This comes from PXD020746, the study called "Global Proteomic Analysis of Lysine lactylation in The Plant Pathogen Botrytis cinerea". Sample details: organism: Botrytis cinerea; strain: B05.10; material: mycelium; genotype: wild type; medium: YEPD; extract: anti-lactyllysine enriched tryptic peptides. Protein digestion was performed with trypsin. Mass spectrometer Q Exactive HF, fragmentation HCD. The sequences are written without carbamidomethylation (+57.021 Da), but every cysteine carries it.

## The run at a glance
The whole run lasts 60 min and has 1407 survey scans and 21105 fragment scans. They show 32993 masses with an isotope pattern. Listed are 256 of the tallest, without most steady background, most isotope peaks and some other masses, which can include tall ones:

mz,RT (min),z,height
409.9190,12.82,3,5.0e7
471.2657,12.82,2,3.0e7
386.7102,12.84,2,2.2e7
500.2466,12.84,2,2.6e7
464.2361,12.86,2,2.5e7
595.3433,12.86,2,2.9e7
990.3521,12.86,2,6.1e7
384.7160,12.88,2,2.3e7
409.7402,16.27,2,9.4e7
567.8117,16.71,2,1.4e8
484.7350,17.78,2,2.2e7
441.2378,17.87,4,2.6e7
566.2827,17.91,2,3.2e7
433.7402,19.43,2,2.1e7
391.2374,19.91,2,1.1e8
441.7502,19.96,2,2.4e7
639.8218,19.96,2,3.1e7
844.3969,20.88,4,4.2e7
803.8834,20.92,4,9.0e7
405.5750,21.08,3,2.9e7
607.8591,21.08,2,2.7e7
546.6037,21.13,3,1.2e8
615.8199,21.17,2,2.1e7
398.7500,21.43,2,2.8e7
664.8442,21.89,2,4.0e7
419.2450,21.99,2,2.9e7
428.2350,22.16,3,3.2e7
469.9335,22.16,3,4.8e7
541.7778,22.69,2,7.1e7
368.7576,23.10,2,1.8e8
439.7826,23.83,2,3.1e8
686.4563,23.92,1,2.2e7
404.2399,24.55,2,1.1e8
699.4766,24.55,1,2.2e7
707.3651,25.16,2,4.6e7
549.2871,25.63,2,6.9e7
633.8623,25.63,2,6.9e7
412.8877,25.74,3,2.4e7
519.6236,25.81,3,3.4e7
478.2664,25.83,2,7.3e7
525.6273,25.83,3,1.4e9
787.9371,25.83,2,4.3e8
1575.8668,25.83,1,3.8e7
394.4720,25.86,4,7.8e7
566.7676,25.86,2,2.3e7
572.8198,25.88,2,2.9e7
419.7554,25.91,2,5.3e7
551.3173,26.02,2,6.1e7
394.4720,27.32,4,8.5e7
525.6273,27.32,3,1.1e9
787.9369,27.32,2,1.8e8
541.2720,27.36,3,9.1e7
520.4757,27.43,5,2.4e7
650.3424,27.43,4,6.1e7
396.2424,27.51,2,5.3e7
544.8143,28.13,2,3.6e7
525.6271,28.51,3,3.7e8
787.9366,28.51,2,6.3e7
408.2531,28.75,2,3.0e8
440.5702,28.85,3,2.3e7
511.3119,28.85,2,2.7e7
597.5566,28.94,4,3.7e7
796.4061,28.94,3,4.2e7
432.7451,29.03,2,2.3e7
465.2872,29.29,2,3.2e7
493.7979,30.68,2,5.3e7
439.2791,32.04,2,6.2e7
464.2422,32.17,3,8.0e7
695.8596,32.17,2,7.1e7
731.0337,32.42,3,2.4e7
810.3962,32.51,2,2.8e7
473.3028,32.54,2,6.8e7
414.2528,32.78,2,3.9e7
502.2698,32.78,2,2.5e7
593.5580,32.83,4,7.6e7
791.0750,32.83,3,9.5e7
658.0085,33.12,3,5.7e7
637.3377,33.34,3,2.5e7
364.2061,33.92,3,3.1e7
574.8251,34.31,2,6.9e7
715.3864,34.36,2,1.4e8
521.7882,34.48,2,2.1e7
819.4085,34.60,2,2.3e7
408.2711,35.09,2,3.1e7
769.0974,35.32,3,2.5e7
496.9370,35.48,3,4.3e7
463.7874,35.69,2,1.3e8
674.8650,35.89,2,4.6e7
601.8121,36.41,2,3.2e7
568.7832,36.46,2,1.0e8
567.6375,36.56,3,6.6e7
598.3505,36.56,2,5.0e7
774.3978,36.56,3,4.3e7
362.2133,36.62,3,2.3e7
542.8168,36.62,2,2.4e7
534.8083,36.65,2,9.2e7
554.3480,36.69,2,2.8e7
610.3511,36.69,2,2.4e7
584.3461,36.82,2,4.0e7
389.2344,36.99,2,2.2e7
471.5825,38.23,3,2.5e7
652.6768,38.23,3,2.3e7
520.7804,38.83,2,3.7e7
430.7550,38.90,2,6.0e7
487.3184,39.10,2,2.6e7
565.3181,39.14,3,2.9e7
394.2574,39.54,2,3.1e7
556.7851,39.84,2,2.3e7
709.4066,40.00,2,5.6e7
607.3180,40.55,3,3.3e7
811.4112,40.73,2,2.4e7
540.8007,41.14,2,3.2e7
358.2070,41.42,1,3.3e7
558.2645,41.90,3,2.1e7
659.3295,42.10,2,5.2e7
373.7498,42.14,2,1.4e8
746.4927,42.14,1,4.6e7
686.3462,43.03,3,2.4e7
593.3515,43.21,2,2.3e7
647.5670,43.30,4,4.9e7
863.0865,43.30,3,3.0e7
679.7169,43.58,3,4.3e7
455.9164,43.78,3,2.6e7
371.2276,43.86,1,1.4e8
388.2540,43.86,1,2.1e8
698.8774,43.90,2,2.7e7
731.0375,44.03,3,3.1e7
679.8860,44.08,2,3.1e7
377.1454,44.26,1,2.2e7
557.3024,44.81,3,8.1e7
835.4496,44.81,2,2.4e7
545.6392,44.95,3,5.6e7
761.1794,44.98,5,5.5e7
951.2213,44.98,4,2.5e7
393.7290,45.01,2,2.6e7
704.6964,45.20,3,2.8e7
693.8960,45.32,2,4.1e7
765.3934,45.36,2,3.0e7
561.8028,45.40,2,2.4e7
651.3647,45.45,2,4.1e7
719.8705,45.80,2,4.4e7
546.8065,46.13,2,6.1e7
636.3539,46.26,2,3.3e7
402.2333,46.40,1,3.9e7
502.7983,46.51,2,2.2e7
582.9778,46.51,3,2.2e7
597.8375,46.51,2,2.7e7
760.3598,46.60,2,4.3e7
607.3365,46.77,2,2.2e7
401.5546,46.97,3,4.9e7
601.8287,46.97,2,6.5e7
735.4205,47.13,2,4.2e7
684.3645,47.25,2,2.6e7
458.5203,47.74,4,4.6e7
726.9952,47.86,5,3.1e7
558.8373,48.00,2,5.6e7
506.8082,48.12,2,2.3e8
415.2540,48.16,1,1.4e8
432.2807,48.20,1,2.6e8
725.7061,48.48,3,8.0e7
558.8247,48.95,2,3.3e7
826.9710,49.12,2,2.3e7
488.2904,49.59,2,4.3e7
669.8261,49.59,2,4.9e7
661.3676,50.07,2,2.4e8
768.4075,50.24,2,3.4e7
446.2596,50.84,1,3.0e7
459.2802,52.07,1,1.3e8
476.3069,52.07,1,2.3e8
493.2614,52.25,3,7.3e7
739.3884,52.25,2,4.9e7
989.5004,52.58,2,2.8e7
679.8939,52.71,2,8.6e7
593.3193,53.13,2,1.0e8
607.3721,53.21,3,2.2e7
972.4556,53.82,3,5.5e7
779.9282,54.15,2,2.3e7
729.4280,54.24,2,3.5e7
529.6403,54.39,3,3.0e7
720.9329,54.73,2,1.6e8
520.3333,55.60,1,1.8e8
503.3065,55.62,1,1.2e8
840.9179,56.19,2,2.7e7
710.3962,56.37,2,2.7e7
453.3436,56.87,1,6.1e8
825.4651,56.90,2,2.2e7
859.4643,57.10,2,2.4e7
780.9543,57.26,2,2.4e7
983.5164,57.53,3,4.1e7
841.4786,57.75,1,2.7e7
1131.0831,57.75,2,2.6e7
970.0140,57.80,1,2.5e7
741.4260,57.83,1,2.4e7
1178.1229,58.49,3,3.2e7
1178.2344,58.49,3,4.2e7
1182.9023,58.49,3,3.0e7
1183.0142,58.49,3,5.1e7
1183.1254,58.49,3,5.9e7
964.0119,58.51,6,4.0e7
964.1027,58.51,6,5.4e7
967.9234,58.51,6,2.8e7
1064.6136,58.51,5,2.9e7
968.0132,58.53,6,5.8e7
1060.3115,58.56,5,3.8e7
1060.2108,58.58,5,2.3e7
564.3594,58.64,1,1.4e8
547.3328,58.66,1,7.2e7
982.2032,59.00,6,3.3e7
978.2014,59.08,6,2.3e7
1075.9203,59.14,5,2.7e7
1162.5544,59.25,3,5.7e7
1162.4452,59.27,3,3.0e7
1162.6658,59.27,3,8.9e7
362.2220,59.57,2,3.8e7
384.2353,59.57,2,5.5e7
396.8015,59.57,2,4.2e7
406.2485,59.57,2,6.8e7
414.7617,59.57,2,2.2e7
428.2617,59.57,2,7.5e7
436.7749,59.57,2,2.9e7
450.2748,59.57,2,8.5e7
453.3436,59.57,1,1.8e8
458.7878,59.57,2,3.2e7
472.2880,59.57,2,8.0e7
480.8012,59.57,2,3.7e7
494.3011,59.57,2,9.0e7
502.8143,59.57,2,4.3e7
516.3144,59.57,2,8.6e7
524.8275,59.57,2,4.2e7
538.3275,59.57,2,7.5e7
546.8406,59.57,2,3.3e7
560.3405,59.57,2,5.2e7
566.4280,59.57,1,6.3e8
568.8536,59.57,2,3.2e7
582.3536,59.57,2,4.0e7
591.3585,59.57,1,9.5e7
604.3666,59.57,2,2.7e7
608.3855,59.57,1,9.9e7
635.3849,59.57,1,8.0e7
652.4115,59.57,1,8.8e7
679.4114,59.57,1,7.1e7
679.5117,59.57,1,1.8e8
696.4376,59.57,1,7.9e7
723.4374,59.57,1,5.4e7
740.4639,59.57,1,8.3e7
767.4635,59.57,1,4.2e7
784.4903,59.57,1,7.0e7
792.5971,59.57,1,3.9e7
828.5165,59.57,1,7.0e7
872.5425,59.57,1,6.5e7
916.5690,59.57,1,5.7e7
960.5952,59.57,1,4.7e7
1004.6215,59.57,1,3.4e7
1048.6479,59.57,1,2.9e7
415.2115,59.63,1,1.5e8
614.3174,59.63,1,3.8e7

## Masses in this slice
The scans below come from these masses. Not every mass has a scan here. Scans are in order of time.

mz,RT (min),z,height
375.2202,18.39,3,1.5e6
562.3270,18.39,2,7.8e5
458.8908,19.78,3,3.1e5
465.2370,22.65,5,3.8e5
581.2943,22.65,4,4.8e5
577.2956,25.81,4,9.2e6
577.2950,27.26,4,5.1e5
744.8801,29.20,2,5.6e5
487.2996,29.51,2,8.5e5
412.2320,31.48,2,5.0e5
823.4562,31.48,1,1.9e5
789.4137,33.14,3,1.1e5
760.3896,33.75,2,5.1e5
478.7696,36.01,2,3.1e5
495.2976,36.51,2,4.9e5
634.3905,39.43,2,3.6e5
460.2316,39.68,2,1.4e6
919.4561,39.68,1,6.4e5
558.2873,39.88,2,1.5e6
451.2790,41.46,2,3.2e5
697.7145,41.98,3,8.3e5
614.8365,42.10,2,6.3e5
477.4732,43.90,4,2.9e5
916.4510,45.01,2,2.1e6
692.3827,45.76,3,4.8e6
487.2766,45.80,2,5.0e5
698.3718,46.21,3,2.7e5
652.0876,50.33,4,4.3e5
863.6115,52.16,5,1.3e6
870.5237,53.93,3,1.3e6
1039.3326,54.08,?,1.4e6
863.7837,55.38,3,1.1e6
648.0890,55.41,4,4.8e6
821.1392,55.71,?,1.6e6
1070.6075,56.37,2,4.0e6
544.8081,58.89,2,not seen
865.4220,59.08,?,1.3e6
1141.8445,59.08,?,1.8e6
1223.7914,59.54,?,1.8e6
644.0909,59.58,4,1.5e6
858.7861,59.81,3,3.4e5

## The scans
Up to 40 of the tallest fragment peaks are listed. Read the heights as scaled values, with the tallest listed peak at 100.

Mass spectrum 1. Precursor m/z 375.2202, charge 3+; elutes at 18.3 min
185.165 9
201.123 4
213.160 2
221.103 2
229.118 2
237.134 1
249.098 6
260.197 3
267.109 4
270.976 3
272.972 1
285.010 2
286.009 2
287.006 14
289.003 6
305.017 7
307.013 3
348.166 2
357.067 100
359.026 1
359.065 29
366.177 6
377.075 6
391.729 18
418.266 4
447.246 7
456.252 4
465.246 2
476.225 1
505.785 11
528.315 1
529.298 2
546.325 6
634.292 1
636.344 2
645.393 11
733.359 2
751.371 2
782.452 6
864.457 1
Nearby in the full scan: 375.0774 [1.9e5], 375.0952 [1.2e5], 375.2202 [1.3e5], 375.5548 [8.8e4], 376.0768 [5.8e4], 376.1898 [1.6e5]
Match: IVEHVQSALK
How sure: 0.99
Lower-ranked matches: none
Annotation: 185.165 a2; 201.123 y4-NH3^2; 213.160 b2; 260.197 y2; 348.166 internal VEH-H2O; 366.177 internal VEH; 391.729 y7^2; 418.266 y4; 447.246 y8-H2O^2; 456.252 y8^2; 465.246 internal VEHV; 505.785 y9^2; 528.315 y5-H2O; 529.298 y5-NH3; 546.325 y5; 645.393 y6; 782.452 y7; 864.457 b8

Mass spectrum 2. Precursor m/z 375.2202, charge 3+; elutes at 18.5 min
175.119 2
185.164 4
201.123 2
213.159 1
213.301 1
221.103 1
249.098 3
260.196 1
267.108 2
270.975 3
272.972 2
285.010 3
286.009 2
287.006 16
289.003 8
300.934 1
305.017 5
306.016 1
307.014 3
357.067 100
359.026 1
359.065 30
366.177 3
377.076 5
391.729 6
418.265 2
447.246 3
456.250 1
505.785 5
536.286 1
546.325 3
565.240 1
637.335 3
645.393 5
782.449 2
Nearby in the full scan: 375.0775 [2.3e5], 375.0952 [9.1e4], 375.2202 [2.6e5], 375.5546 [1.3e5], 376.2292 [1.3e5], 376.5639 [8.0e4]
The same precursor as scan 1 and at about the same time. Shared peaks include scan 1's y2, y4, y5, y6, y7, y7^2, y8^2 and y9^2.
Match: IVEHVQSALK
How sure: 0.99
Lower-ranked matches: none
Annotation: 185.164 a2; 201.123 y4-NH3^2; 213.159 b2; 260.196 y2; 391.729 y7^2; 418.265 y4; 447.246 y8-H2O^2; 456.250 y8^2; 505.785 y9^2; 546.325 y5; 645.393 y6; 782.449 y7

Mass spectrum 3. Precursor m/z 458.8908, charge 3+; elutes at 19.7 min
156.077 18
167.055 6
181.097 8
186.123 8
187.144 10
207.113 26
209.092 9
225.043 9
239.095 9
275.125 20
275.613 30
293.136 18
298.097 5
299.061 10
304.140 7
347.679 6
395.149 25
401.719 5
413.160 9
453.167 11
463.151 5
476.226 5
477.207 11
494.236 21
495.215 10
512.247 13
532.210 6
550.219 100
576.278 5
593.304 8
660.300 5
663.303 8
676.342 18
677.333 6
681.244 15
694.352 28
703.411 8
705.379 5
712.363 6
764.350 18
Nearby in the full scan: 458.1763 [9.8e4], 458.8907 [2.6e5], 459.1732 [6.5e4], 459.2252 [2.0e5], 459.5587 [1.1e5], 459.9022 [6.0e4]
Match: QPANTVTIPCHH
How sure: 0.99
Lower-ranked matches: none
Annotation: 156.077 y1; 209.092 b2-NH3; 275.125 y2-H2O; 275.613 y4^2; 293.136 y2; 298.097 internal CH; 395.149 internal PCH; 453.167 y3; 494.236 b5-H2O; 495.215 b5-NH3; 512.247 b5; 532.210 y4-H2O; 550.219 y4; 593.304 b6-H2O; 663.303 y5; 694.352 b7-H2O; 712.363 b7; 764.350 y6

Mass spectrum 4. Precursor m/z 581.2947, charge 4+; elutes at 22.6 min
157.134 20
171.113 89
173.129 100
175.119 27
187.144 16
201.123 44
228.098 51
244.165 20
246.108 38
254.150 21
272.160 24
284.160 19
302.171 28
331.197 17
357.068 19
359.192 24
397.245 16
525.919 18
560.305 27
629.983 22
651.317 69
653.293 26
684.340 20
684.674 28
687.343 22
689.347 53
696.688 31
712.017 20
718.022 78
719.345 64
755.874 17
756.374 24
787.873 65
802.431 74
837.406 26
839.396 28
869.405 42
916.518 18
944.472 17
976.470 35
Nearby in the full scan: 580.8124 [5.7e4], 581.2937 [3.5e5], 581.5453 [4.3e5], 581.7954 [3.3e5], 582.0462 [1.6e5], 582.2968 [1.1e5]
Match: AVTVTLYHGGFVTHSVHM[Oxidation]GHR
How sure: 0.99
Lower-ranked matches: none
Annotation: 171.113 b2; 173.129 internal VT-CO; 175.119 y1; 201.123 internal VT; 244.165 a3; 254.150 b3-H2O; 272.160 b3; 284.160 internal TVT-H2O; 302.171 internal TVT; 651.317 y17^3; 653.293 y5; 684.340 y18^3; 684.674 y18^3 13C; 687.343 y13-CH4SO^2; 718.022 y19^3; 719.345 y13^2; 755.874 y14-CH4SO^2; 756.374 y14-CH4SO^2 13C; 787.873 y14^2; 837.406 y15-CH4SO^2; 839.396 y7; 869.405 y15^2
Further peaks fit a co-eluting peptide: SSAILESQTPK (2+, m/z 580.81): 246.108 b3; 359.192 b4; 560.305 y5; 689.347 y6; 802.431 y7

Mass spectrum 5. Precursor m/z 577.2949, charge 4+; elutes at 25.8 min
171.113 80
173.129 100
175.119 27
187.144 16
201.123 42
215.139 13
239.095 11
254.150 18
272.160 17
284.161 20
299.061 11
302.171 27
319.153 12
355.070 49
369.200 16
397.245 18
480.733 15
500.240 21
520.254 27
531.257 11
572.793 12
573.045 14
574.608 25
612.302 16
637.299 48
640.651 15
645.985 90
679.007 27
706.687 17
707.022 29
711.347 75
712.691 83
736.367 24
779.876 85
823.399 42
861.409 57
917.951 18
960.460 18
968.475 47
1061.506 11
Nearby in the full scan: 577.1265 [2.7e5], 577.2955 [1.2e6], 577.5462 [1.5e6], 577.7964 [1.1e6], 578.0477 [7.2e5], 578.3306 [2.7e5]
Against scan 4, the neutral mass is about 16.00 Da lighter. Recurring here: that scan's b2, b3 and y1. Shifted by that mass, divided by the ion's charge: scan 4's y5 to 637.299, y7 to 823.399, y13^2 to 711.347, y14^2 to 779.876, y15^2 to 861.409.
Match: AVTVTLYHGGFVTHSVHMGHR
How sure: 0.99
Lower-ranked matches: none
Annotation: 171.113 b2; 173.129 internal VT-CO; 175.119 y1; 187.144 internal TL-CO; 201.123 internal VT; 215.139 internal TL; 254.150 b3-H2O; 272.160 b3; 284.161 internal TVT-H2O; 302.171 internal TVT; 319.153 y5^2; 369.200 y3; 480.733 y8^2; 500.240 y4; 520.254 y14^3; 531.257 y9^2; 572.793 precursor-H2O^4; 573.045 precursor-NH3^4; 574.608 y15^3; 612.302 y16^3; 637.299 y5; 645.985 y17^3; 679.007 y18^3; 711.347 y13^2; 712.691 y19^3; 736.367 y6; 779.876 y14^2; 823.399 y7; 861.409 y15^2; 917.951 y16^2; 960.460 y8; 968.475 y17^2; 1061.506 y9

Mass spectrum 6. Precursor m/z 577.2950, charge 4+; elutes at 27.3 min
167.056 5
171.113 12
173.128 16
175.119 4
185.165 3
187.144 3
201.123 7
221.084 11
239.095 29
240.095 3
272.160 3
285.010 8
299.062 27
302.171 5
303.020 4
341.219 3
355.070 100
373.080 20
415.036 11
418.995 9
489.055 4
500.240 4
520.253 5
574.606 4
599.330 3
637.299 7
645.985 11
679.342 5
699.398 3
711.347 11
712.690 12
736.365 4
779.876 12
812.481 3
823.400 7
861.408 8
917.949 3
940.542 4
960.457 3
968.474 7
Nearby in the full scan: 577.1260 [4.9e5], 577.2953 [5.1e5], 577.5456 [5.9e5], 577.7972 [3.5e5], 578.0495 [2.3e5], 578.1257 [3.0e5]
The same precursor as scan 5. The peaks in common include that scan's y14^2, y14^3, y15^2, y15^3, y16^2, y17^2, y17^3 and y19^3.
Match: AVTVTLYHGGFVTHSVHMGHR
How sure: 0.99
Lower-ranked matches: none
Annotation: 171.113 b2; 175.119 y1; 272.160 b3; 302.171 internal TVT; 500.240 y4; 520.253 y14^3; 574.606 y15^3; 637.299 y5; 645.985 y17^3; 711.347 y13^2; 712.690 y19^3; 736.365 y6; 779.876 y14^2; 823.400 y7; 861.408 y15^2; 917.949 y16^2; 960.457 y8; 968.474 y17^2

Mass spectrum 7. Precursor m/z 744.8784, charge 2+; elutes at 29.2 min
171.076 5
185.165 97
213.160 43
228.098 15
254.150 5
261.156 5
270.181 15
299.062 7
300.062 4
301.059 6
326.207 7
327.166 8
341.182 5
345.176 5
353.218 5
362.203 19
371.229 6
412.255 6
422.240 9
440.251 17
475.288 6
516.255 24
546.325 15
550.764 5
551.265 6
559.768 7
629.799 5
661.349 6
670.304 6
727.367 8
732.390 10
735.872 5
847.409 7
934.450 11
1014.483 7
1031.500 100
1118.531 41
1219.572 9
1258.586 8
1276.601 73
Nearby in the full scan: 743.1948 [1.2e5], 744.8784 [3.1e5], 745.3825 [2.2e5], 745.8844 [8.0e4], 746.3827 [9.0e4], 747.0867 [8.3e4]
Match: VIGTSPSDADAITNK
How sure: 0.99
Lower-ranked matches: none
Annotation: 185.165 a2; 213.160 b2; 261.156 y2; 270.181 b3; 345.176 y3-NH3; 353.218 b4-H2O; 362.203 y3; 371.229 b4; 440.251 b5-H2O; 475.288 y4; 516.255 y10^2; 546.325 y5; 550.764 y11-H2O^2; 551.265 y11-H2O^2 13C; 559.768 y11^2; 629.799 y13-H2O^2; 661.349 y6; 732.390 y7; 735.872 precursor-H2O^2; 847.409 y8; 934.450 y9; 1031.500 y10; 1118.531 y11; 1219.572 y12; 1258.586 y13-H2O; 1276.601 y13

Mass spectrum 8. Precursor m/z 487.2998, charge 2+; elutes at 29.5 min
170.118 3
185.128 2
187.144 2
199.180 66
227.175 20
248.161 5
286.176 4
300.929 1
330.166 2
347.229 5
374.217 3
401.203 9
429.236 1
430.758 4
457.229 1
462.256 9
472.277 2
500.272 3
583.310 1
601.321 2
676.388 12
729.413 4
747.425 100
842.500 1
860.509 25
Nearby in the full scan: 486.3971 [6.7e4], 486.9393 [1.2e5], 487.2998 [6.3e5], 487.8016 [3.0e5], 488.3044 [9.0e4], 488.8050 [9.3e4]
Match: LLAK[hydroxyisobutyryl]DVTK
How sure: 0.90
Lower-ranked matches: none
Annotation: 185.128 internal LA; 199.180 a2; 227.175 b2; 248.161 y2; 286.176 internal AK[hydroxyisobutyryl]; 330.166 internal K[hydroxyisobutyryl]D; 347.229 y3; 374.217 y6^2; 401.203 internal AK[hydroxyisobutyryl]D; 429.236 internal K[hydroxyisobutyryl]DV; 430.758 y7^2; 462.256 y4; 500.272 internal AK[hydroxyisobutyryl]DV; 676.388 y5; 729.413 y6-H2O; 747.425 y6; 842.500 y7-H2O; 860.509 y7

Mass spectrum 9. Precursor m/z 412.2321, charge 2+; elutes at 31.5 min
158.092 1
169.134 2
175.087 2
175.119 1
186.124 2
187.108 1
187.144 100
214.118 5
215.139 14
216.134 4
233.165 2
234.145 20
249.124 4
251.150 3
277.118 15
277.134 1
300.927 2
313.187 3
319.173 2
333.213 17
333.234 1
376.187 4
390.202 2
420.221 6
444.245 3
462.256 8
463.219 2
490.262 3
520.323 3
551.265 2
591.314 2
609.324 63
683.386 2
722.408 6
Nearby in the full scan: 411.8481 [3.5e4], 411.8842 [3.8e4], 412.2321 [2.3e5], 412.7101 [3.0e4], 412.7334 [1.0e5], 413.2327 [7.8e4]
Match: TLFEVSK
How sure: 0.98
Lower-ranked matches: none
Annotation: 187.108 internal VS; 187.144 a2; 215.139 b2; 216.134 y2-H2O; 234.145 y2; 249.124 internal FE-CO; 277.118 internal FE; 333.213 y3; 376.187 internal FEV; 390.202 internal LFE; 444.245 y4-H2O; 462.256 y4; 463.219 internal FEVS; 591.314 y5-H2O; 609.324 y5; 722.408 y6

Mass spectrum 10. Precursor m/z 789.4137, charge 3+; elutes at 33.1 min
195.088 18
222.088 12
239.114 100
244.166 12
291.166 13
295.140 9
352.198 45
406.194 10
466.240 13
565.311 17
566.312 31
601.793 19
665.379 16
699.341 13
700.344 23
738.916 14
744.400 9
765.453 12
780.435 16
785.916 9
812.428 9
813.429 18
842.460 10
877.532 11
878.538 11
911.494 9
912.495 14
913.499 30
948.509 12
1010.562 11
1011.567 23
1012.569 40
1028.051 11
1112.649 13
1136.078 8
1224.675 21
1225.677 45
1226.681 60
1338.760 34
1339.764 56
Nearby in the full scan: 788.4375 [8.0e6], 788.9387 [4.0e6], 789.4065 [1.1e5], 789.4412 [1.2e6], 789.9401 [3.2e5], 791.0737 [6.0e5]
Match: M[Oxidation]GK[hydroxyisobutyryl]EDKTHINVVVIGHVDSGK selected as M+1
How sure: 0.20
Lower-ranked matches: M[Oxidation]GKEDK[hydroxyisobutyryl]THINVVVIGHVDSGK selected as M+1 [0.15]; anything else [0.65]
The doubt is over which residue is modified.
Annotation, assuming the first: 195.088 y4-NH3^2; 291.166 y3; 406.194 y4; 699.341 y7; 700.344 y7 13C; 812.428 y8; 813.429 y8 13C; 911.494 y9; 912.495 y9 13C; 1010.562 y10; 1011.567 y10 13C

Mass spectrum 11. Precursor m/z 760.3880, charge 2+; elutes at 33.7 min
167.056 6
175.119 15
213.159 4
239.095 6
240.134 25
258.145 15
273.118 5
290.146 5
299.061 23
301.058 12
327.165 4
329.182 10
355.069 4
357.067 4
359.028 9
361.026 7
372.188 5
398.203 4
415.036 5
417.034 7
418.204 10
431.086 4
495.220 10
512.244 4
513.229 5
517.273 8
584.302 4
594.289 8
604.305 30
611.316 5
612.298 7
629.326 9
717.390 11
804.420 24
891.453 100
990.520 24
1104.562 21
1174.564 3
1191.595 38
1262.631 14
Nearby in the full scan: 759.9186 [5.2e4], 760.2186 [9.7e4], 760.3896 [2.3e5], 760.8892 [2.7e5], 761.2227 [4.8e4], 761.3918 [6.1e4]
Match: GSIASNVSSISVQDR
How sure: 0.99
Lower-ranked matches: none
Annotation: 175.119 y1; 240.134 b3-H2O; 258.145 b3; 273.118 y2-NH3; 290.146 y2; 329.182 b4; 372.188 internal ASNV; 398.203 b5-H2O; 418.204 y3; 512.244 b6-H2O; 513.229 b6-NH3; 517.273 y4; 604.305 y5; 611.316 b7-H2O; 612.298 b7-NH3; 629.326 b7; 717.390 y6; 804.420 y7; 891.453 y8; 990.520 y9; 1104.562 y10; 1174.564 y11-NH3; 1191.595 y11; 1262.631 y12

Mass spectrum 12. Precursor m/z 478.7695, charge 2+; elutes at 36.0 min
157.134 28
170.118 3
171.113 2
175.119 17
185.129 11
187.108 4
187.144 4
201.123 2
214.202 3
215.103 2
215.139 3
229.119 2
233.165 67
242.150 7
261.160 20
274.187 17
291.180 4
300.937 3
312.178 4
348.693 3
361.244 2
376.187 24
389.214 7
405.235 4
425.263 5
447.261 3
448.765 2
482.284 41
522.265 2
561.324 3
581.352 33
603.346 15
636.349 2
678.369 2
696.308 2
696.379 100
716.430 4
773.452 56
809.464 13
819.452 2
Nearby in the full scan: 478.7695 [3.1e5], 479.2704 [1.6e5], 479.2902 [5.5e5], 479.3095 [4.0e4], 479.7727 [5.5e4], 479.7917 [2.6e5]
Match: FLDVGLHR
How sure: 0.99
Lower-ranked matches: none
Annotation: 171.113 internal GL; 175.119 y1; 187.108 internal DV-CO; 201.123 internal LD-CO; 215.103 internal DV; 229.119 internal LD; 233.165 a2; 261.160 b2; 291.180 y5^2; 312.178 y2; 348.693 y6^2; 376.187 b3; 405.235 y7^2; 425.263 y3; 482.284 y4; 581.352 y5; 678.369 y6-H2O; 696.379 y6; 809.464 y7

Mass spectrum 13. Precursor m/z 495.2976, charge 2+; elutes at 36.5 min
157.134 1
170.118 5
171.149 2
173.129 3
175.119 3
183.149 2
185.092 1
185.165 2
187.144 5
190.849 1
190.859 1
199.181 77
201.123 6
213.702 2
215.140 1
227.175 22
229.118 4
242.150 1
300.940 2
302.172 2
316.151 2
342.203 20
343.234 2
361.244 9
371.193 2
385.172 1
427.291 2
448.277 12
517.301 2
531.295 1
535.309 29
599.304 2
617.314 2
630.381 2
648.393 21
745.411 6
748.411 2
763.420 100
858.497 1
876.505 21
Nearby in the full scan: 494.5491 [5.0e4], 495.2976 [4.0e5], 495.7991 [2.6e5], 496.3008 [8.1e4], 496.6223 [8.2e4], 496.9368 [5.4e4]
Match: LLDLSSK[hydroxyisobutyryl]K
How sure: 0.90
Lower-ranked matches: none
Annotation: 173.129 internal LS-CO; 199.181 a2; 201.123 internal LS; 227.175 b2; 229.118 internal LD; 302.172 internal SK[hydroxyisobutyryl]; 316.151 internal DLS; 342.203 b3; 343.234 y2-H2O; 361.244 y2; 448.277 y3; 517.301 y4-H2O; 535.309 y4; 630.381 y5-H2O; 648.393 y5; 745.411 y6-H2O; 763.420 y6; 858.497 y7-H2O; 876.505 y7

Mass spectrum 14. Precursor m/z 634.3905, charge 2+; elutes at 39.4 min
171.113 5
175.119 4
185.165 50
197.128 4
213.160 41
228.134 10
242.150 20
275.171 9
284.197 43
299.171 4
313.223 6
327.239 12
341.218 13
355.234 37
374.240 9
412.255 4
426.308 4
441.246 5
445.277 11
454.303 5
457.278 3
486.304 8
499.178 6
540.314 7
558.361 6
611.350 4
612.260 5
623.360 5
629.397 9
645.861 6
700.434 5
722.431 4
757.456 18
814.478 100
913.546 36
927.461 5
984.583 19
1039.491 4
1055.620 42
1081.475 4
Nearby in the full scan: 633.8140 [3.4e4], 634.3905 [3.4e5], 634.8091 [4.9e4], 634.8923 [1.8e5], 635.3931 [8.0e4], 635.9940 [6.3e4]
Match: IVAAVGGAALAVGAK
How sure: 0.99
Lower-ranked matches: none
Annotation: 171.113 internal VA; 185.165 a2; 213.160 b2; 228.134 internal AVG; 242.150 internal VAA; 275.171 y3; 284.197 b3; 299.171 internal AAVG; 327.239 a4; 341.218 internal VAAV; 355.234 b4; 374.240 y4; 426.308 a5; 445.277 y5; 454.303 b5; 457.278 y11^2; 558.361 y6; 629.397 y7; 700.434 y8; 757.456 y9; 814.478 y10; 913.546 y11; 984.583 y12; 1055.620 y13

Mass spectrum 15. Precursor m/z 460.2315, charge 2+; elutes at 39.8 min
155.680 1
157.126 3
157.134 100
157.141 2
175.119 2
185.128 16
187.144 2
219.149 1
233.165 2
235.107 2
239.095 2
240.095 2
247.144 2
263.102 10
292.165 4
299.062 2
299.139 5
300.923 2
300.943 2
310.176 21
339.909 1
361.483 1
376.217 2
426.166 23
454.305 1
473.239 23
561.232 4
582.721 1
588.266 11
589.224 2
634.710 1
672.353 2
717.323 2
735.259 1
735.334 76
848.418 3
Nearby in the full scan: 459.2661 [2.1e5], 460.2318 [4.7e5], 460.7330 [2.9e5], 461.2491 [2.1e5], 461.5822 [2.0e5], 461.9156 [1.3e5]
Match: AIFDYYK
How sure: 0.90
Lower-ranked matches: none
Annotation: 157.134 a2; 185.128 b2; 235.107 internal FD-CO; 263.102 internal FD; 292.165 y2-H2O; 310.176 y2; 426.166 internal FDY; 473.239 y3; 588.266 y4; 589.224 internal FDYY; 717.323 y5-H2O; 735.334 y5; 848.418 y6

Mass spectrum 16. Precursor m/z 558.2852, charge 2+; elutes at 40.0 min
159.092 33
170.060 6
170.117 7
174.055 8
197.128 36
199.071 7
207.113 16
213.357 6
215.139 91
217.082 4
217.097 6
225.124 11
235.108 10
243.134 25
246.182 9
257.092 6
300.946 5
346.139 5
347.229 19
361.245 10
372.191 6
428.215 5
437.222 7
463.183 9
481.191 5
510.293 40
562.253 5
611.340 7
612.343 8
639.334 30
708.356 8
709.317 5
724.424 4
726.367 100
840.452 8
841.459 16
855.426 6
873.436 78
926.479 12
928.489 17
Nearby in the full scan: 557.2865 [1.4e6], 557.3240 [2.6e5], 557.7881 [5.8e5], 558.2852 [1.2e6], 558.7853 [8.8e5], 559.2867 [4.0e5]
Match: ELFSEYTVK
How sure: 0.98
Lower-ranked matches: none
Annotation: 199.071 internal SE-H2O; 207.113 internal FS-CO; 215.139 a2; 217.082 internal SE; 217.097 internal FS-H2O; 225.124 b2-H2O; 235.108 internal FS; 243.134 b2; 246.182 y2; 347.229 y3; 372.191 b3-H2O; 428.215 y7-H2O^2; 437.222 y7^2; 481.191 internal SEYT; 510.293 y4; 639.334 y5; 708.356 y6-H2O; 726.367 y6; 855.426 y7-H2O; 873.436 y7

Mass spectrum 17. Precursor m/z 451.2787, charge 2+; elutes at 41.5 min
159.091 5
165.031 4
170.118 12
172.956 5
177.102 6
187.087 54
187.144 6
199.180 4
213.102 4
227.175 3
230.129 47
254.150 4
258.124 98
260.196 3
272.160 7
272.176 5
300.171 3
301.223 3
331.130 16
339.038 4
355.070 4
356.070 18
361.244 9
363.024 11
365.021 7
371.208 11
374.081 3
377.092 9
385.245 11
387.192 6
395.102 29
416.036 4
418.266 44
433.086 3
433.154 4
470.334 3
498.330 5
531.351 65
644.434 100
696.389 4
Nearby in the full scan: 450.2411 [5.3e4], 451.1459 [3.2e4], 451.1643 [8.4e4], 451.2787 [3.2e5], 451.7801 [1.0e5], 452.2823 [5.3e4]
Match: AWLSAIIK
How sure: 0.70
Lower-ranked matches: anything else [0.30]
Annotation: 159.091 immonium W; 199.180 internal II-CO; 227.175 internal II; 230.129 a2; 254.150 internal LSA-H2O; 258.124 b2; 260.196 y2; 272.160 internal LSA; 272.176 internal WL-CO; 300.171 internal WL; 371.208 b3; 385.245 internal LSAI; 531.351 y5; 644.434 y6

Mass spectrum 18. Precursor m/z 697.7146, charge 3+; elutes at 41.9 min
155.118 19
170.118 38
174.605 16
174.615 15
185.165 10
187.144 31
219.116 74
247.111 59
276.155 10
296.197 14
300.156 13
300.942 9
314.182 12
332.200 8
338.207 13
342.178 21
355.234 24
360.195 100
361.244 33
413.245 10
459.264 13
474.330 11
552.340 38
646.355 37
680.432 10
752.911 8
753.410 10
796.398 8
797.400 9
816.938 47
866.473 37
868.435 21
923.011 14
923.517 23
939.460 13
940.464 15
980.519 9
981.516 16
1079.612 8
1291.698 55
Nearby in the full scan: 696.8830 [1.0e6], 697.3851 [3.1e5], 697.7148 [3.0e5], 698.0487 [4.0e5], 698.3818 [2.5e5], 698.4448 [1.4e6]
Match: M[Oxidation]VLVGAGGVPHQQLVELAEK
How sure: 0.90
Lower-ranked matches: none
Annotation: 219.116 a2; 247.111 b2; 276.155 y2; 296.197 b3-CH4SO; 332.200 a3; 360.195 b3; 459.264 b4; 646.355 y11^2; 752.911 y14^2; 753.410 y14^2 13C; 816.938 y16^2; 866.473 y17^2; 923.011 y18^2; 923.517 y18^2 13C; 1291.698 y11

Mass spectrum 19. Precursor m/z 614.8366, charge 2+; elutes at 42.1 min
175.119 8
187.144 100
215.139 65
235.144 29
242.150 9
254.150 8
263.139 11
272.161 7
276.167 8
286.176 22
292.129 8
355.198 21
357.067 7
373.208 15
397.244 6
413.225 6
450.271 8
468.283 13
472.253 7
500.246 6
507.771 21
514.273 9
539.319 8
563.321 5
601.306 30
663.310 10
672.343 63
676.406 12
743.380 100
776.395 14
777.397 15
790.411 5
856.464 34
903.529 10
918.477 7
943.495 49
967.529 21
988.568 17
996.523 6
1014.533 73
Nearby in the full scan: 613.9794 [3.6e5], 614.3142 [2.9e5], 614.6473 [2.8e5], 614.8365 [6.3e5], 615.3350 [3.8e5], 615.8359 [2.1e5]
Match: TLASLAASTHTR
How sure: 0.99
Lower-ranked matches: none
Annotation: 175.119 y1; 187.144 a2; 215.139 b2; 254.150 internal LAS-H2O; 272.161 internal LAS; 276.167 y2; 286.176 b3; 355.198 b4-H2O; 373.208 b4; 413.225 y3; 468.283 b5-H2O; 472.253 y9^2; 507.771 y10^2; 514.273 y4; 539.319 b6-H2O; 601.306 y5; 672.343 y6; 743.380 y7; 856.464 y8; 943.495 y9; 996.523 y10-H2O; 1014.533 y10

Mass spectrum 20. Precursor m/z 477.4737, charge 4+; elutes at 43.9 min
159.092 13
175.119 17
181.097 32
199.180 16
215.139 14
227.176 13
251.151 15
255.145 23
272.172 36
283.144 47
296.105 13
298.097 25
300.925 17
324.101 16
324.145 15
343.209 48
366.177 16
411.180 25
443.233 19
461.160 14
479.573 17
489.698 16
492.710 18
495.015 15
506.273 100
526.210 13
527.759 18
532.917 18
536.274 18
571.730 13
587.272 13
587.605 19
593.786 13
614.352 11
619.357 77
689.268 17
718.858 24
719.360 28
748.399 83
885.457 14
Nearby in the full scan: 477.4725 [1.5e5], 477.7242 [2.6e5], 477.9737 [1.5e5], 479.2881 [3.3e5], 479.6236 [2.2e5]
Match: FYCHLDWHELYAPR
How sure: 0.99
Lower-ranked matches: none
Annotation: 159.092 immonium W; 175.119 y1; 251.151 internal HL; 255.145 y2-NH3; 272.172 y2; 283.144 a2; 296.105 internal YC-CO; 298.097 internal CH; 324.101 internal YC; 324.145 internal WH; 343.209 y3; 366.177 internal HLD; 411.180 internal CHL; 443.233 y7^2; 461.160 internal YCH; 479.573 y11^3; 506.273 y4; 526.210 internal CHLD; 527.759 y8-NH3^2; 532.917 y12^3; 536.274 y8^2; 587.272 y13^3; 587.605 y13^3 13C; 593.786 y9^2; 619.357 y5; 718.858 y11^2; 719.360 y11^2 13C; 748.399 y6; 885.457 y7

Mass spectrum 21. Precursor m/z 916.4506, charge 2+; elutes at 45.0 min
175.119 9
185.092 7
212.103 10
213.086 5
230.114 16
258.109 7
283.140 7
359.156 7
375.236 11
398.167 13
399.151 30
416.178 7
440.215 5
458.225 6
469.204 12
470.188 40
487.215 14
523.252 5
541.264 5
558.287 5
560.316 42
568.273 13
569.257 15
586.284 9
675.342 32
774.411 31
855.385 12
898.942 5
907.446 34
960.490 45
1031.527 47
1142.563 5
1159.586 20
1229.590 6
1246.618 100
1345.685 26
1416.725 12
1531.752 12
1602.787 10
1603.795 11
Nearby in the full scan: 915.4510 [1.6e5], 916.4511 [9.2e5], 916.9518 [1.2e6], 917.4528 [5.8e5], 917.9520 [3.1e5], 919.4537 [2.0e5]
Match: QTADAVSQAWVDGQSLR
How sure: 0.99
Lower-ranked matches: none
Annotation: 175.119 y1; 212.103 b2-H2O; 213.086 b2-NH3; 230.114 b2; 258.109 internal ADA; 283.140 b3-H2O; 359.156 internal TADA; 375.236 y3; 398.167 b4-H2O; 399.151 b4-NH3; 416.178 b4; 469.204 b5-H2O; 470.188 b5-NH3; 487.215 b5; 558.287 a6; 560.316 y5; 568.273 b6-H2O; 569.257 b6-NH3; 586.284 b6; 675.342 y6; 774.411 y7; 855.385 b9-NH3; 907.446 precursor-H2O^2; 960.490 y8; 1031.527 y9; 1142.563 y10-NH3; 1159.586 y10; 1229.590 y11-NH3; 1246.618 y11; 1345.685 y12; 1416.725 y13; 1531.752 y14; 1602.787 y15; 1603.795 y15 13C

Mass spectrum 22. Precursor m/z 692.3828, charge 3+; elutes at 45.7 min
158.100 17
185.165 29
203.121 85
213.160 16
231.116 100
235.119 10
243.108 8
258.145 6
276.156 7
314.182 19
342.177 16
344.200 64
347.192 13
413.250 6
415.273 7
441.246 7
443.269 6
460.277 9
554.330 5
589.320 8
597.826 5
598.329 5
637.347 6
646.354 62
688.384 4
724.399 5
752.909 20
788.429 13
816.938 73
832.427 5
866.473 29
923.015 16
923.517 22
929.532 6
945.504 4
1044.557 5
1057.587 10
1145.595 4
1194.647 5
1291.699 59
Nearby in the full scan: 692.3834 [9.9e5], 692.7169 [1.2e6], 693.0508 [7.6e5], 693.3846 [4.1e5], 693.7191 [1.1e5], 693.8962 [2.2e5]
Against scan 18, this peptide measures about 16.00 Da lighter. Recurring here: that scan's y2, y11, y11^2, y14^2, y16^2, y17^2 and y18^2. Shifted by that mass: that scan's b2 to 231.116, b3 to 344.200, b4 to 443.269.
Match: MVLVGAGGVPHQQLVELAEK
How sure: 0.99
Lower-ranked matches: none
Annotation: 185.165 internal VL-CO; 203.121 a2; 213.160 internal VL; 231.116 b2; 235.119 internal PH; 243.108 internal GAGG; 258.145 y2-H2O; 276.156 y2; 344.200 b3; 347.192 y3; 415.273 a4; 443.269 b4; 460.277 y4; 589.320 y5; 597.826 y10^2; 598.329 y10^2 13C; 637.347 y11-H2O^2; 646.354 y11^2; 688.384 y6; 724.399 y13^2; 752.909 y14^2; 788.429 y15^2; 816.938 y16^2; 866.473 y17^2; 923.015 y18^2; 923.517 y18^2 13C; 929.532 y8; 1057.587 y9; 1194.647 y10; 1291.699 y11

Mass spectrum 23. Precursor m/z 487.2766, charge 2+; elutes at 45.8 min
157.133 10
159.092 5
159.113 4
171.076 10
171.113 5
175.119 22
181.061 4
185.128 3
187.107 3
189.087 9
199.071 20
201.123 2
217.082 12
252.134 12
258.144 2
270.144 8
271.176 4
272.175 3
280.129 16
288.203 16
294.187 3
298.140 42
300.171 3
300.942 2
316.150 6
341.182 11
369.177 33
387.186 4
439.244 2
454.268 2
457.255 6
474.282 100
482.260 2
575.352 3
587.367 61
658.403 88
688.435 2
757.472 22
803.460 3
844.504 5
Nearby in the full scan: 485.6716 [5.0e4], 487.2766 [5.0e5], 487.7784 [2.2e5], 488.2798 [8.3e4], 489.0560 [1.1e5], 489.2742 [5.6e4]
Match: ESVAIWLR
How sure: 0.99
Lower-ranked matches: none
Annotation: 157.133 internal AI-CO; 159.092 immonium W; 159.113 internal SV-CO; 171.113 internal VA; 175.119 y1; 185.128 internal AI; 187.107 internal SV; 189.087 a2; 199.071 b2-H2O; 217.082 b2; 258.144 internal SVA; 271.176 y2-NH3; 272.175 internal IW-CO; 288.203 y2; 294.187 y4^2; 298.140 b3-H2O; 300.171 internal IW; 316.150 b3; 369.177 b4-H2O; 387.186 b4; 457.255 y3-NH3; 474.282 y3; 482.260 b5-H2O; 587.367 y4; 658.403 y5; 757.472 y6; 844.504 y7

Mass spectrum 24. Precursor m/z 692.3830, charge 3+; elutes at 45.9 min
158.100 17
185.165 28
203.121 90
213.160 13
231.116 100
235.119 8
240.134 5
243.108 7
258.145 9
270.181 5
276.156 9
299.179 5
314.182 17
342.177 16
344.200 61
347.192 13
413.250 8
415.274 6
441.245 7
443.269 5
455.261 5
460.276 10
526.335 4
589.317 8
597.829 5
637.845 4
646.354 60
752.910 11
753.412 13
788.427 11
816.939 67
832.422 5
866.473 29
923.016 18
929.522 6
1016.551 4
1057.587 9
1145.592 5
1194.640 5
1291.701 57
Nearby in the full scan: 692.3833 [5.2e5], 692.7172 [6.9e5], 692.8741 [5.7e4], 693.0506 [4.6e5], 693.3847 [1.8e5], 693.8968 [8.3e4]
The same precursor as scan 22 and at about the same time. The peaks in common include that scan's y10^2, y11, y11^2, y14^2, y15^2, y16^2, y17^2 and y18^2.
Match: MVLVGAGGVPHQQLVELAEK
How sure: 0.99
Lower-ranked matches: none
Annotation: 185.165 internal VL-CO; 203.121 a2; 213.160 internal VL; 231.116 b2; 235.119 internal PH; 243.108 internal GAGG; 258.145 y2-H2O; 270.181 internal LVG; 276.156 y2; 344.200 b3; 347.192 y3; 415.274 a4; 443.269 b4; 460.276 y4; 589.317 y5; 597.829 y10^2; 646.354 y11^2; 752.910 y14^2; 753.412 y14^2 13C; 788.427 y15^2; 816.939 y16^2; 866.473 y17^2; 923.016 y18^2; 929.522 y8; 1057.587 y9; 1194.640 y10; 1291.701 y11

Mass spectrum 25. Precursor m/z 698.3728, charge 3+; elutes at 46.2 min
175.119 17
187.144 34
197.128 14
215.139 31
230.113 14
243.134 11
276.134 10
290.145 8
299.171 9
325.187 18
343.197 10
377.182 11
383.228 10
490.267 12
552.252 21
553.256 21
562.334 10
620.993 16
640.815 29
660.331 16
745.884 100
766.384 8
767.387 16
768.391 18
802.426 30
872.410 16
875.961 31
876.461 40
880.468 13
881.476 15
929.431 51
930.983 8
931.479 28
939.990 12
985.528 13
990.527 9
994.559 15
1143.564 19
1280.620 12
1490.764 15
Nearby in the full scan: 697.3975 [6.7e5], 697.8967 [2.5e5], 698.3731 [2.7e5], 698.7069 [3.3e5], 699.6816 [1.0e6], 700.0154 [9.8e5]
Match: LTQFIPIHK[hydroxyisobutyryl]GPDLQEDR
How sure: 0.90
Lower-ranked matches: none
Annotation: 175.119 y1; 187.144 a2; 197.128 b2-H2O; 215.139 b2; 230.113 internal TQ; 276.134 internal QF; 290.145 y2; 325.187 b3-H2O; 343.197 b3; 377.182 internal TQF; 490.267 b4; 562.334 internal PIHK[hydroxyisobutyryl]; 640.815 y10^2; 660.331 y5; 745.884 y12^2; 802.426 y13^2; 872.410 y7; 875.961 y14^2; 876.461 y14^2 13C; 929.431 y8; 930.983 y15-H2O^2; 931.479 y15-NH3^2; 939.990 y15^2; 1143.564 y9; 1280.620 y10; 1490.764 y12

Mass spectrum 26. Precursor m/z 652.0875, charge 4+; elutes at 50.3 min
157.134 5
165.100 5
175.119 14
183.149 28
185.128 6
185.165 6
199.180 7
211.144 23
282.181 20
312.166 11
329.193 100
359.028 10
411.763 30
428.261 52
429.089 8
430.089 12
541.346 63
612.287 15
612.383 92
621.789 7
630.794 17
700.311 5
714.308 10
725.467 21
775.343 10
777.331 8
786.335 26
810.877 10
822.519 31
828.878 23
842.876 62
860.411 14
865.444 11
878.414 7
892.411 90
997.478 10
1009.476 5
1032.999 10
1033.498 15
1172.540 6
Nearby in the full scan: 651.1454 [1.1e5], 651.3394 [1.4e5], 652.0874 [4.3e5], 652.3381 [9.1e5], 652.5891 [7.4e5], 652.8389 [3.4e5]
Match: LDM[Oxidation]HVYGPDM[Oxidation]HVSGIVPLALVPGR
How sure: 0.98
Lower-ranked matches: none
Annotation: 157.134 internal LA-CO; 165.100 y3^2; 175.119 y1; 183.149 internal PL-CO; 185.128 internal LA; 211.144 internal PL; 282.181 internal PLA; 312.166 y3-NH3; 329.193 y3; 411.763 y8^2; 428.261 y4; 541.346 y5; 612.287 b5; 612.383 y6; 714.308 b12^2; 725.467 y7; 775.343 b6; 777.331 b14-H2O^2; 786.335 b14^2; 822.519 y8; 842.876 b15^2; 892.411 b16^2; 997.478 b18^2; 1032.999 b19^2; 1033.498 b19^2 13C

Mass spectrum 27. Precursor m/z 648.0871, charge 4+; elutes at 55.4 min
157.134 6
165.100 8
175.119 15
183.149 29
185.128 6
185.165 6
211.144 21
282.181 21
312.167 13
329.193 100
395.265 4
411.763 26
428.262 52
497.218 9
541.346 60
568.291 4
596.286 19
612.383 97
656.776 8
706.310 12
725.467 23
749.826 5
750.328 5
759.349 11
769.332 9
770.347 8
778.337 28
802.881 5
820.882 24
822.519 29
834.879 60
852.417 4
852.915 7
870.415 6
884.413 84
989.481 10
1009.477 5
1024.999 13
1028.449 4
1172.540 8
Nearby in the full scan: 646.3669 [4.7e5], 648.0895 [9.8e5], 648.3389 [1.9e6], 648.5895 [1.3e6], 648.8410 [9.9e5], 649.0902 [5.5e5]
Compared with scan 26, the neutral mass is about 16.00 Da lighter. Shared peaks include that scan's y3, y3^2, y4, y5, y6, y7, y8 and y8^2. Moved by the same mass, divided by the ion's charge: that scan's b5 to 596.286, b6 to 759.349, b12^2 to 706.310, b14^2 to 778.337, b15^2 to 834.879.
Match: LDMHVYGPDM[Oxidation]HVSGIVPLALVPGR
How sure: 0.99
Lower-ranked matches: none
Annotation: 157.134 internal LA-CO; 165.100 y3^2; 175.119 y1; 183.149 internal PL-CO; 185.128 internal LA; 211.144 internal PL; 282.181 internal PLA; 312.167 y3-NH3; 329.193 y3; 395.265 internal PLAL; 411.763 y8^2; 428.262 y4; 497.218 b4; 541.346 y5; 568.291 a5; 596.286 b5; 612.383 y6; 656.776 b11^2; 706.310 b12^2; 725.467 y7; 749.826 b13^2; 750.328 b13^2 13C; 759.349 b6; 769.332 b14-H2O^2; 778.337 b14^2; 822.519 y8; 834.879 b15^2; 884.413 b16^2; 989.481 b18^2; 1024.999 b19^2; 1028.449 b9

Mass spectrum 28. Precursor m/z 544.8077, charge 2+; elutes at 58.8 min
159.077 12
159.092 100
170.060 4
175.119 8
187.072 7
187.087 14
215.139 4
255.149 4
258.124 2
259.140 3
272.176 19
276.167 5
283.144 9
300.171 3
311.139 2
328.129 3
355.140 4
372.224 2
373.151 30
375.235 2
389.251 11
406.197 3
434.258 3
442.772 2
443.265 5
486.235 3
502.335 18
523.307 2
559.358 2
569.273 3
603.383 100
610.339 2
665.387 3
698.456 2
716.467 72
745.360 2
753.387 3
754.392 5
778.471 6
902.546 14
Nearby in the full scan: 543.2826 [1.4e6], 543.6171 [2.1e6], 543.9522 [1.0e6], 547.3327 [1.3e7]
Match: DAWITIITR
How sure: 0.99
Lower-ranked matches: none
Annotation: 159.077 a2; 159.092 immonium W; 175.119 y1; 187.072 b2; 215.139 internal IT; 258.124 internal AW; 259.140 y2-NH3; 272.176 internal WI-CO; 276.167 y2; 300.171 internal WI; 355.140 b3-H2O; 372.224 y3-NH3; 373.151 b3; 389.251 y3; 442.772 y7-H2O^2; 443.265 y7-NH3^2; 486.235 b4; 502.335 y4; 569.273 b5-H2O; 603.383 y5; 698.456 y6-H2O; 716.467 y6; 902.546 y7

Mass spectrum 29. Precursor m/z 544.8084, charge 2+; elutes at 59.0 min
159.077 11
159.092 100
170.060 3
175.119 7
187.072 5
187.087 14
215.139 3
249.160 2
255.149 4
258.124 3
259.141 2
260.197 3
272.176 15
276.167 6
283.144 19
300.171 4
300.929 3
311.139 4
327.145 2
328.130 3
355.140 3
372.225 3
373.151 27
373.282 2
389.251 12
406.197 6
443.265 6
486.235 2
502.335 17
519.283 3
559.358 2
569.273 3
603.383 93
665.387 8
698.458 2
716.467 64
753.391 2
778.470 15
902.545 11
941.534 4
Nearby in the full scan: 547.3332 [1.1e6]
Same precursor as scan 28 and at about the same time. The peaks in common include that scan's b4, y1, y2, y3, y4, y5, y6 and y7.
Match: DAWITIITR
How sure: 0.99
Lower-ranked matches: none
Annotation: 159.077 a2; 159.092 immonium W; 175.119 y1; 187.072 b2; 215.139 internal IT; 258.124 internal AW; 259.141 y2-NH3; 272.176 internal WI-CO; 276.167 y2; 300.171 internal WI; 355.140 b3-H2O; 372.225 y3-NH3; 373.151 b3; 389.251 y3; 443.265 y7-NH3^2; 486.235 b4; 502.335 y4; 569.273 b5-H2O; 603.383 y5; 698.458 y6-H2O; 716.467 y6; 902.545 y7

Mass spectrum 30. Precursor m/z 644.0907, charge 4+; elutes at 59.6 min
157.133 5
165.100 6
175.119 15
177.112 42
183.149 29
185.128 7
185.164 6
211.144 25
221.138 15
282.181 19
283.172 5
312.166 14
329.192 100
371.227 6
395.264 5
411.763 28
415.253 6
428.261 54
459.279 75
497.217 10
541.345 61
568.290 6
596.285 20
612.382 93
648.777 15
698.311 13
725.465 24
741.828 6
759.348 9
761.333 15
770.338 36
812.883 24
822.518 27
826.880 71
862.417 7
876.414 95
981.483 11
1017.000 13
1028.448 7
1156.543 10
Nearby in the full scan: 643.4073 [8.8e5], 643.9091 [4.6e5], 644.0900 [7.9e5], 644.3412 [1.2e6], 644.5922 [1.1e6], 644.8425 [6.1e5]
Compared with scan 27, this peptide measures about 15.99 Da lighter. The peaks in common include that scan's y3, y3^2, y4, y5, y6, y7, y8 and y8^2. Moved by the same mass, divided by the ion's charge: that scan's b11^2 to 648.777, b12^2 to 698.311, b13^2 to 741.828, b14^2 to 770.338, b15^2 to 826.880.
Match: LDMHVYGPDMHVSGIVPLALVPGR
How sure: 0.99
Lower-ranked matches: none
Annotation: 157.133 internal LA-CO; 165.100 y3^2; 175.119 y1; 183.149 internal PL-CO; 185.128 internal LA; 211.144 internal PL; 282.181 internal PLA; 312.166 y3-NH3; 329.192 y3; 395.264 internal PLAL; 411.763 y8^2; 428.261 y4; 497.217 b4; 541.345 y5; 568.290 a5; 596.285 b5; 612.382 y6; 648.777 b11^2; 698.311 b12^2; 725.465 y7; 741.828 b13^2; 759.348 b6; 761.333 b14-H2O^2; 770.338 b14^2; 822.518 y8; 826.880 b15^2; 876.414 b16^2; 981.483 b18^2; 1017.000 b19^2; 1028.448 b9

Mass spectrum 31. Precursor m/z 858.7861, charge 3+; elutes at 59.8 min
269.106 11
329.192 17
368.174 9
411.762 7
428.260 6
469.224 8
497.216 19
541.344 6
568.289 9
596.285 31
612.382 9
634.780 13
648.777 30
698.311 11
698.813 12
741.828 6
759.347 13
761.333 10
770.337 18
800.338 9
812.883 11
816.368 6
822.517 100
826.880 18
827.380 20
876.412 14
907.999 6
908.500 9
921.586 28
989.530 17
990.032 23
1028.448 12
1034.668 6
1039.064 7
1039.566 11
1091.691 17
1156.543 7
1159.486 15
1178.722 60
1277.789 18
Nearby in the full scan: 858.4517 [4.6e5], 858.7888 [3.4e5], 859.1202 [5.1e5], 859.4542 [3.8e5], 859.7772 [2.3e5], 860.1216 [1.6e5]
Match: LDMHVYGPDMHVSGIVPLALVPGR selected as M+1
How sure: 0.99
Lower-ranked matches: none
Annotation: 269.106 internal MH; 329.192 y3; 368.174 internal MHV; 411.762 y8^2; 428.260 y4; 469.224 a4; 497.216 b4; 541.344 y5; 568.289 a5; 596.285 b5; 612.382 y6; 648.777 b11^2; 698.311 b12^2; 698.813 b12^2 13C; 741.828 b13^2; 759.347 b6; 761.333 b14-H2O^2; 770.337 b14^2; 816.368 b7; 822.517 y8; 826.880 b15^2; 827.380 b15^2 13C; 876.412 b16^2; 907.999 y18^2; 908.500 y18^2 13C; 921.586 y9; 989.530 y19^2; 990.032 y19^2 13C; 1028.448 b9; 1034.668 y10; 1039.064 y20^2; 1039.566 y20^2 13C; 1091.691 y11; 1159.486 b10; 1178.722 y12; 1277.789 y13

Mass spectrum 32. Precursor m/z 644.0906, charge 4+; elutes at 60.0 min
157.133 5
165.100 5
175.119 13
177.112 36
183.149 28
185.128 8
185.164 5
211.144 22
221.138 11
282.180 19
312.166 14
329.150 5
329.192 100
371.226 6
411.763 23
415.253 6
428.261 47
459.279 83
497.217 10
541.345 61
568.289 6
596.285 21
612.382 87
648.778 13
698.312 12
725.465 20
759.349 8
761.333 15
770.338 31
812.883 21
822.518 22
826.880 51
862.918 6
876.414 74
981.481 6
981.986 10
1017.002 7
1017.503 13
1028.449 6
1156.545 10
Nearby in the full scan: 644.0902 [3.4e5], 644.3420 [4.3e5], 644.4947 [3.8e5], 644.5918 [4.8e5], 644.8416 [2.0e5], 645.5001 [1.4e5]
The same precursor as scan 30 and at about the same time. Shared peaks include that scan's y3, y3^2, y4, y5, y6, y7, y8 and y8^2.
Match: LDMHVYGPDMHVSGIVPLALVPGR
How sure: 0.99
Lower-ranked matches: none
Annotation: 157.133 internal LA-CO; 165.100 y3^2; 175.119 y1; 183.149 internal PL-CO; 185.128 internal LA; 211.144 internal PL; 282.180 internal PLA; 312.166 y3-NH3; 329.192 y3; 411.763 y8^2; 428.261 y4; 497.217 b4; 541.345 y5; 568.289 a5; 596.285 b5; 612.382 y6; 648.778 b11^2; 698.312 b12^2; 725.465 y7; 759.349 b6; 761.333 b14-H2O^2; 770.338 b14^2; 822.518 y8; 826.880 b15^2; 876.414 b16^2; 981.481 b18^2; 981.986 b18^2 13C; 1017.002 b19^2; 1017.503 b19^2 13C; 1028.449 b9

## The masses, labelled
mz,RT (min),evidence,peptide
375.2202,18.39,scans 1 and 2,IVEHVQSALK
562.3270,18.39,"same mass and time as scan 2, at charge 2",IVEHVQSALK
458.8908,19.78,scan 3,QPANTVTIPCHH
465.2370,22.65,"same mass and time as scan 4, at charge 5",AVTVTLYHGGFVTHSVHM[Oxidation]GHR
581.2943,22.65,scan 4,AVTVTLYHGGFVTHSVHM[Oxidation]GHR
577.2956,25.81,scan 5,AVTVTLYHGGFVTHSVHMGHR
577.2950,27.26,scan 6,AVTVTLYHGGFVTHSVHMGHR
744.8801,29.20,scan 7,VIGTSPSDADAITNK
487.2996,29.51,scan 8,LLAK[hydroxyisobutyryl]DVTK
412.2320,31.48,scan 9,TLFEVSK
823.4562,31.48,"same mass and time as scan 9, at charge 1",TLFEVSK
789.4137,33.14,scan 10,M[Oxidation]GK[hydroxyisobutyryl]EDKTHINVVVIGHVDSGK selected as M+1 (only a guess)
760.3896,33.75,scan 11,GSIASNVSSISVQDR
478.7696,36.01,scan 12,FLDVGLHR
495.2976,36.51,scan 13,LLDLSSK[hydroxyisobutyryl]K
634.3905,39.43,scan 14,IVAAVGGAALAVGAK
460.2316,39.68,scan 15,AIFDYYK
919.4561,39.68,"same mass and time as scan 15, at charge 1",AIFDYYK
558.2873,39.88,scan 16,ELFSEYTVK
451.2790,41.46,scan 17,AWLSAIIK (uncertain)
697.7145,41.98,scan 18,M[Oxidation]VLVGAGGVPHQQLVELAEK
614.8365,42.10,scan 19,TLASLAASTHTR
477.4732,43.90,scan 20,FYCHLDWHELYAPR
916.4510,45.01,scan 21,QTADAVSQAWVDGQSLR
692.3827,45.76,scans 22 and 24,MVLVGAGGVPHQQLVELAEK
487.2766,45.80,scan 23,ESVAIWLR
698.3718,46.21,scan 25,LTQFIPIHK[hydroxyisobutyryl]GPDLQEDR
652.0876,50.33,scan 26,LDM[Oxidation]HVYGPDM[Oxidation]HVSGIVPLALVPGR
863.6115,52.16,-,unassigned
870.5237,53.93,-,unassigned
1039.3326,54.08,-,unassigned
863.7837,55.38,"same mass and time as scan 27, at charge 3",LDMHVYGPDM[Oxidation]HVSGIVPLALVPGR
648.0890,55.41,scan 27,LDMHVYGPDM[Oxidation]HVSGIVPLALVPGR
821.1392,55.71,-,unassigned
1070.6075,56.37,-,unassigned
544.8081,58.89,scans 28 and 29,DAWITIITR
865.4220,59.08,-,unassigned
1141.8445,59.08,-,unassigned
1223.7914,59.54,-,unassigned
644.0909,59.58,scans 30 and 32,LDMHVYGPDMHVSGIVPLALVPGR
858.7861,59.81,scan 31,LDMHVYGPDMHVSGIVPLALVPGR selected as M+1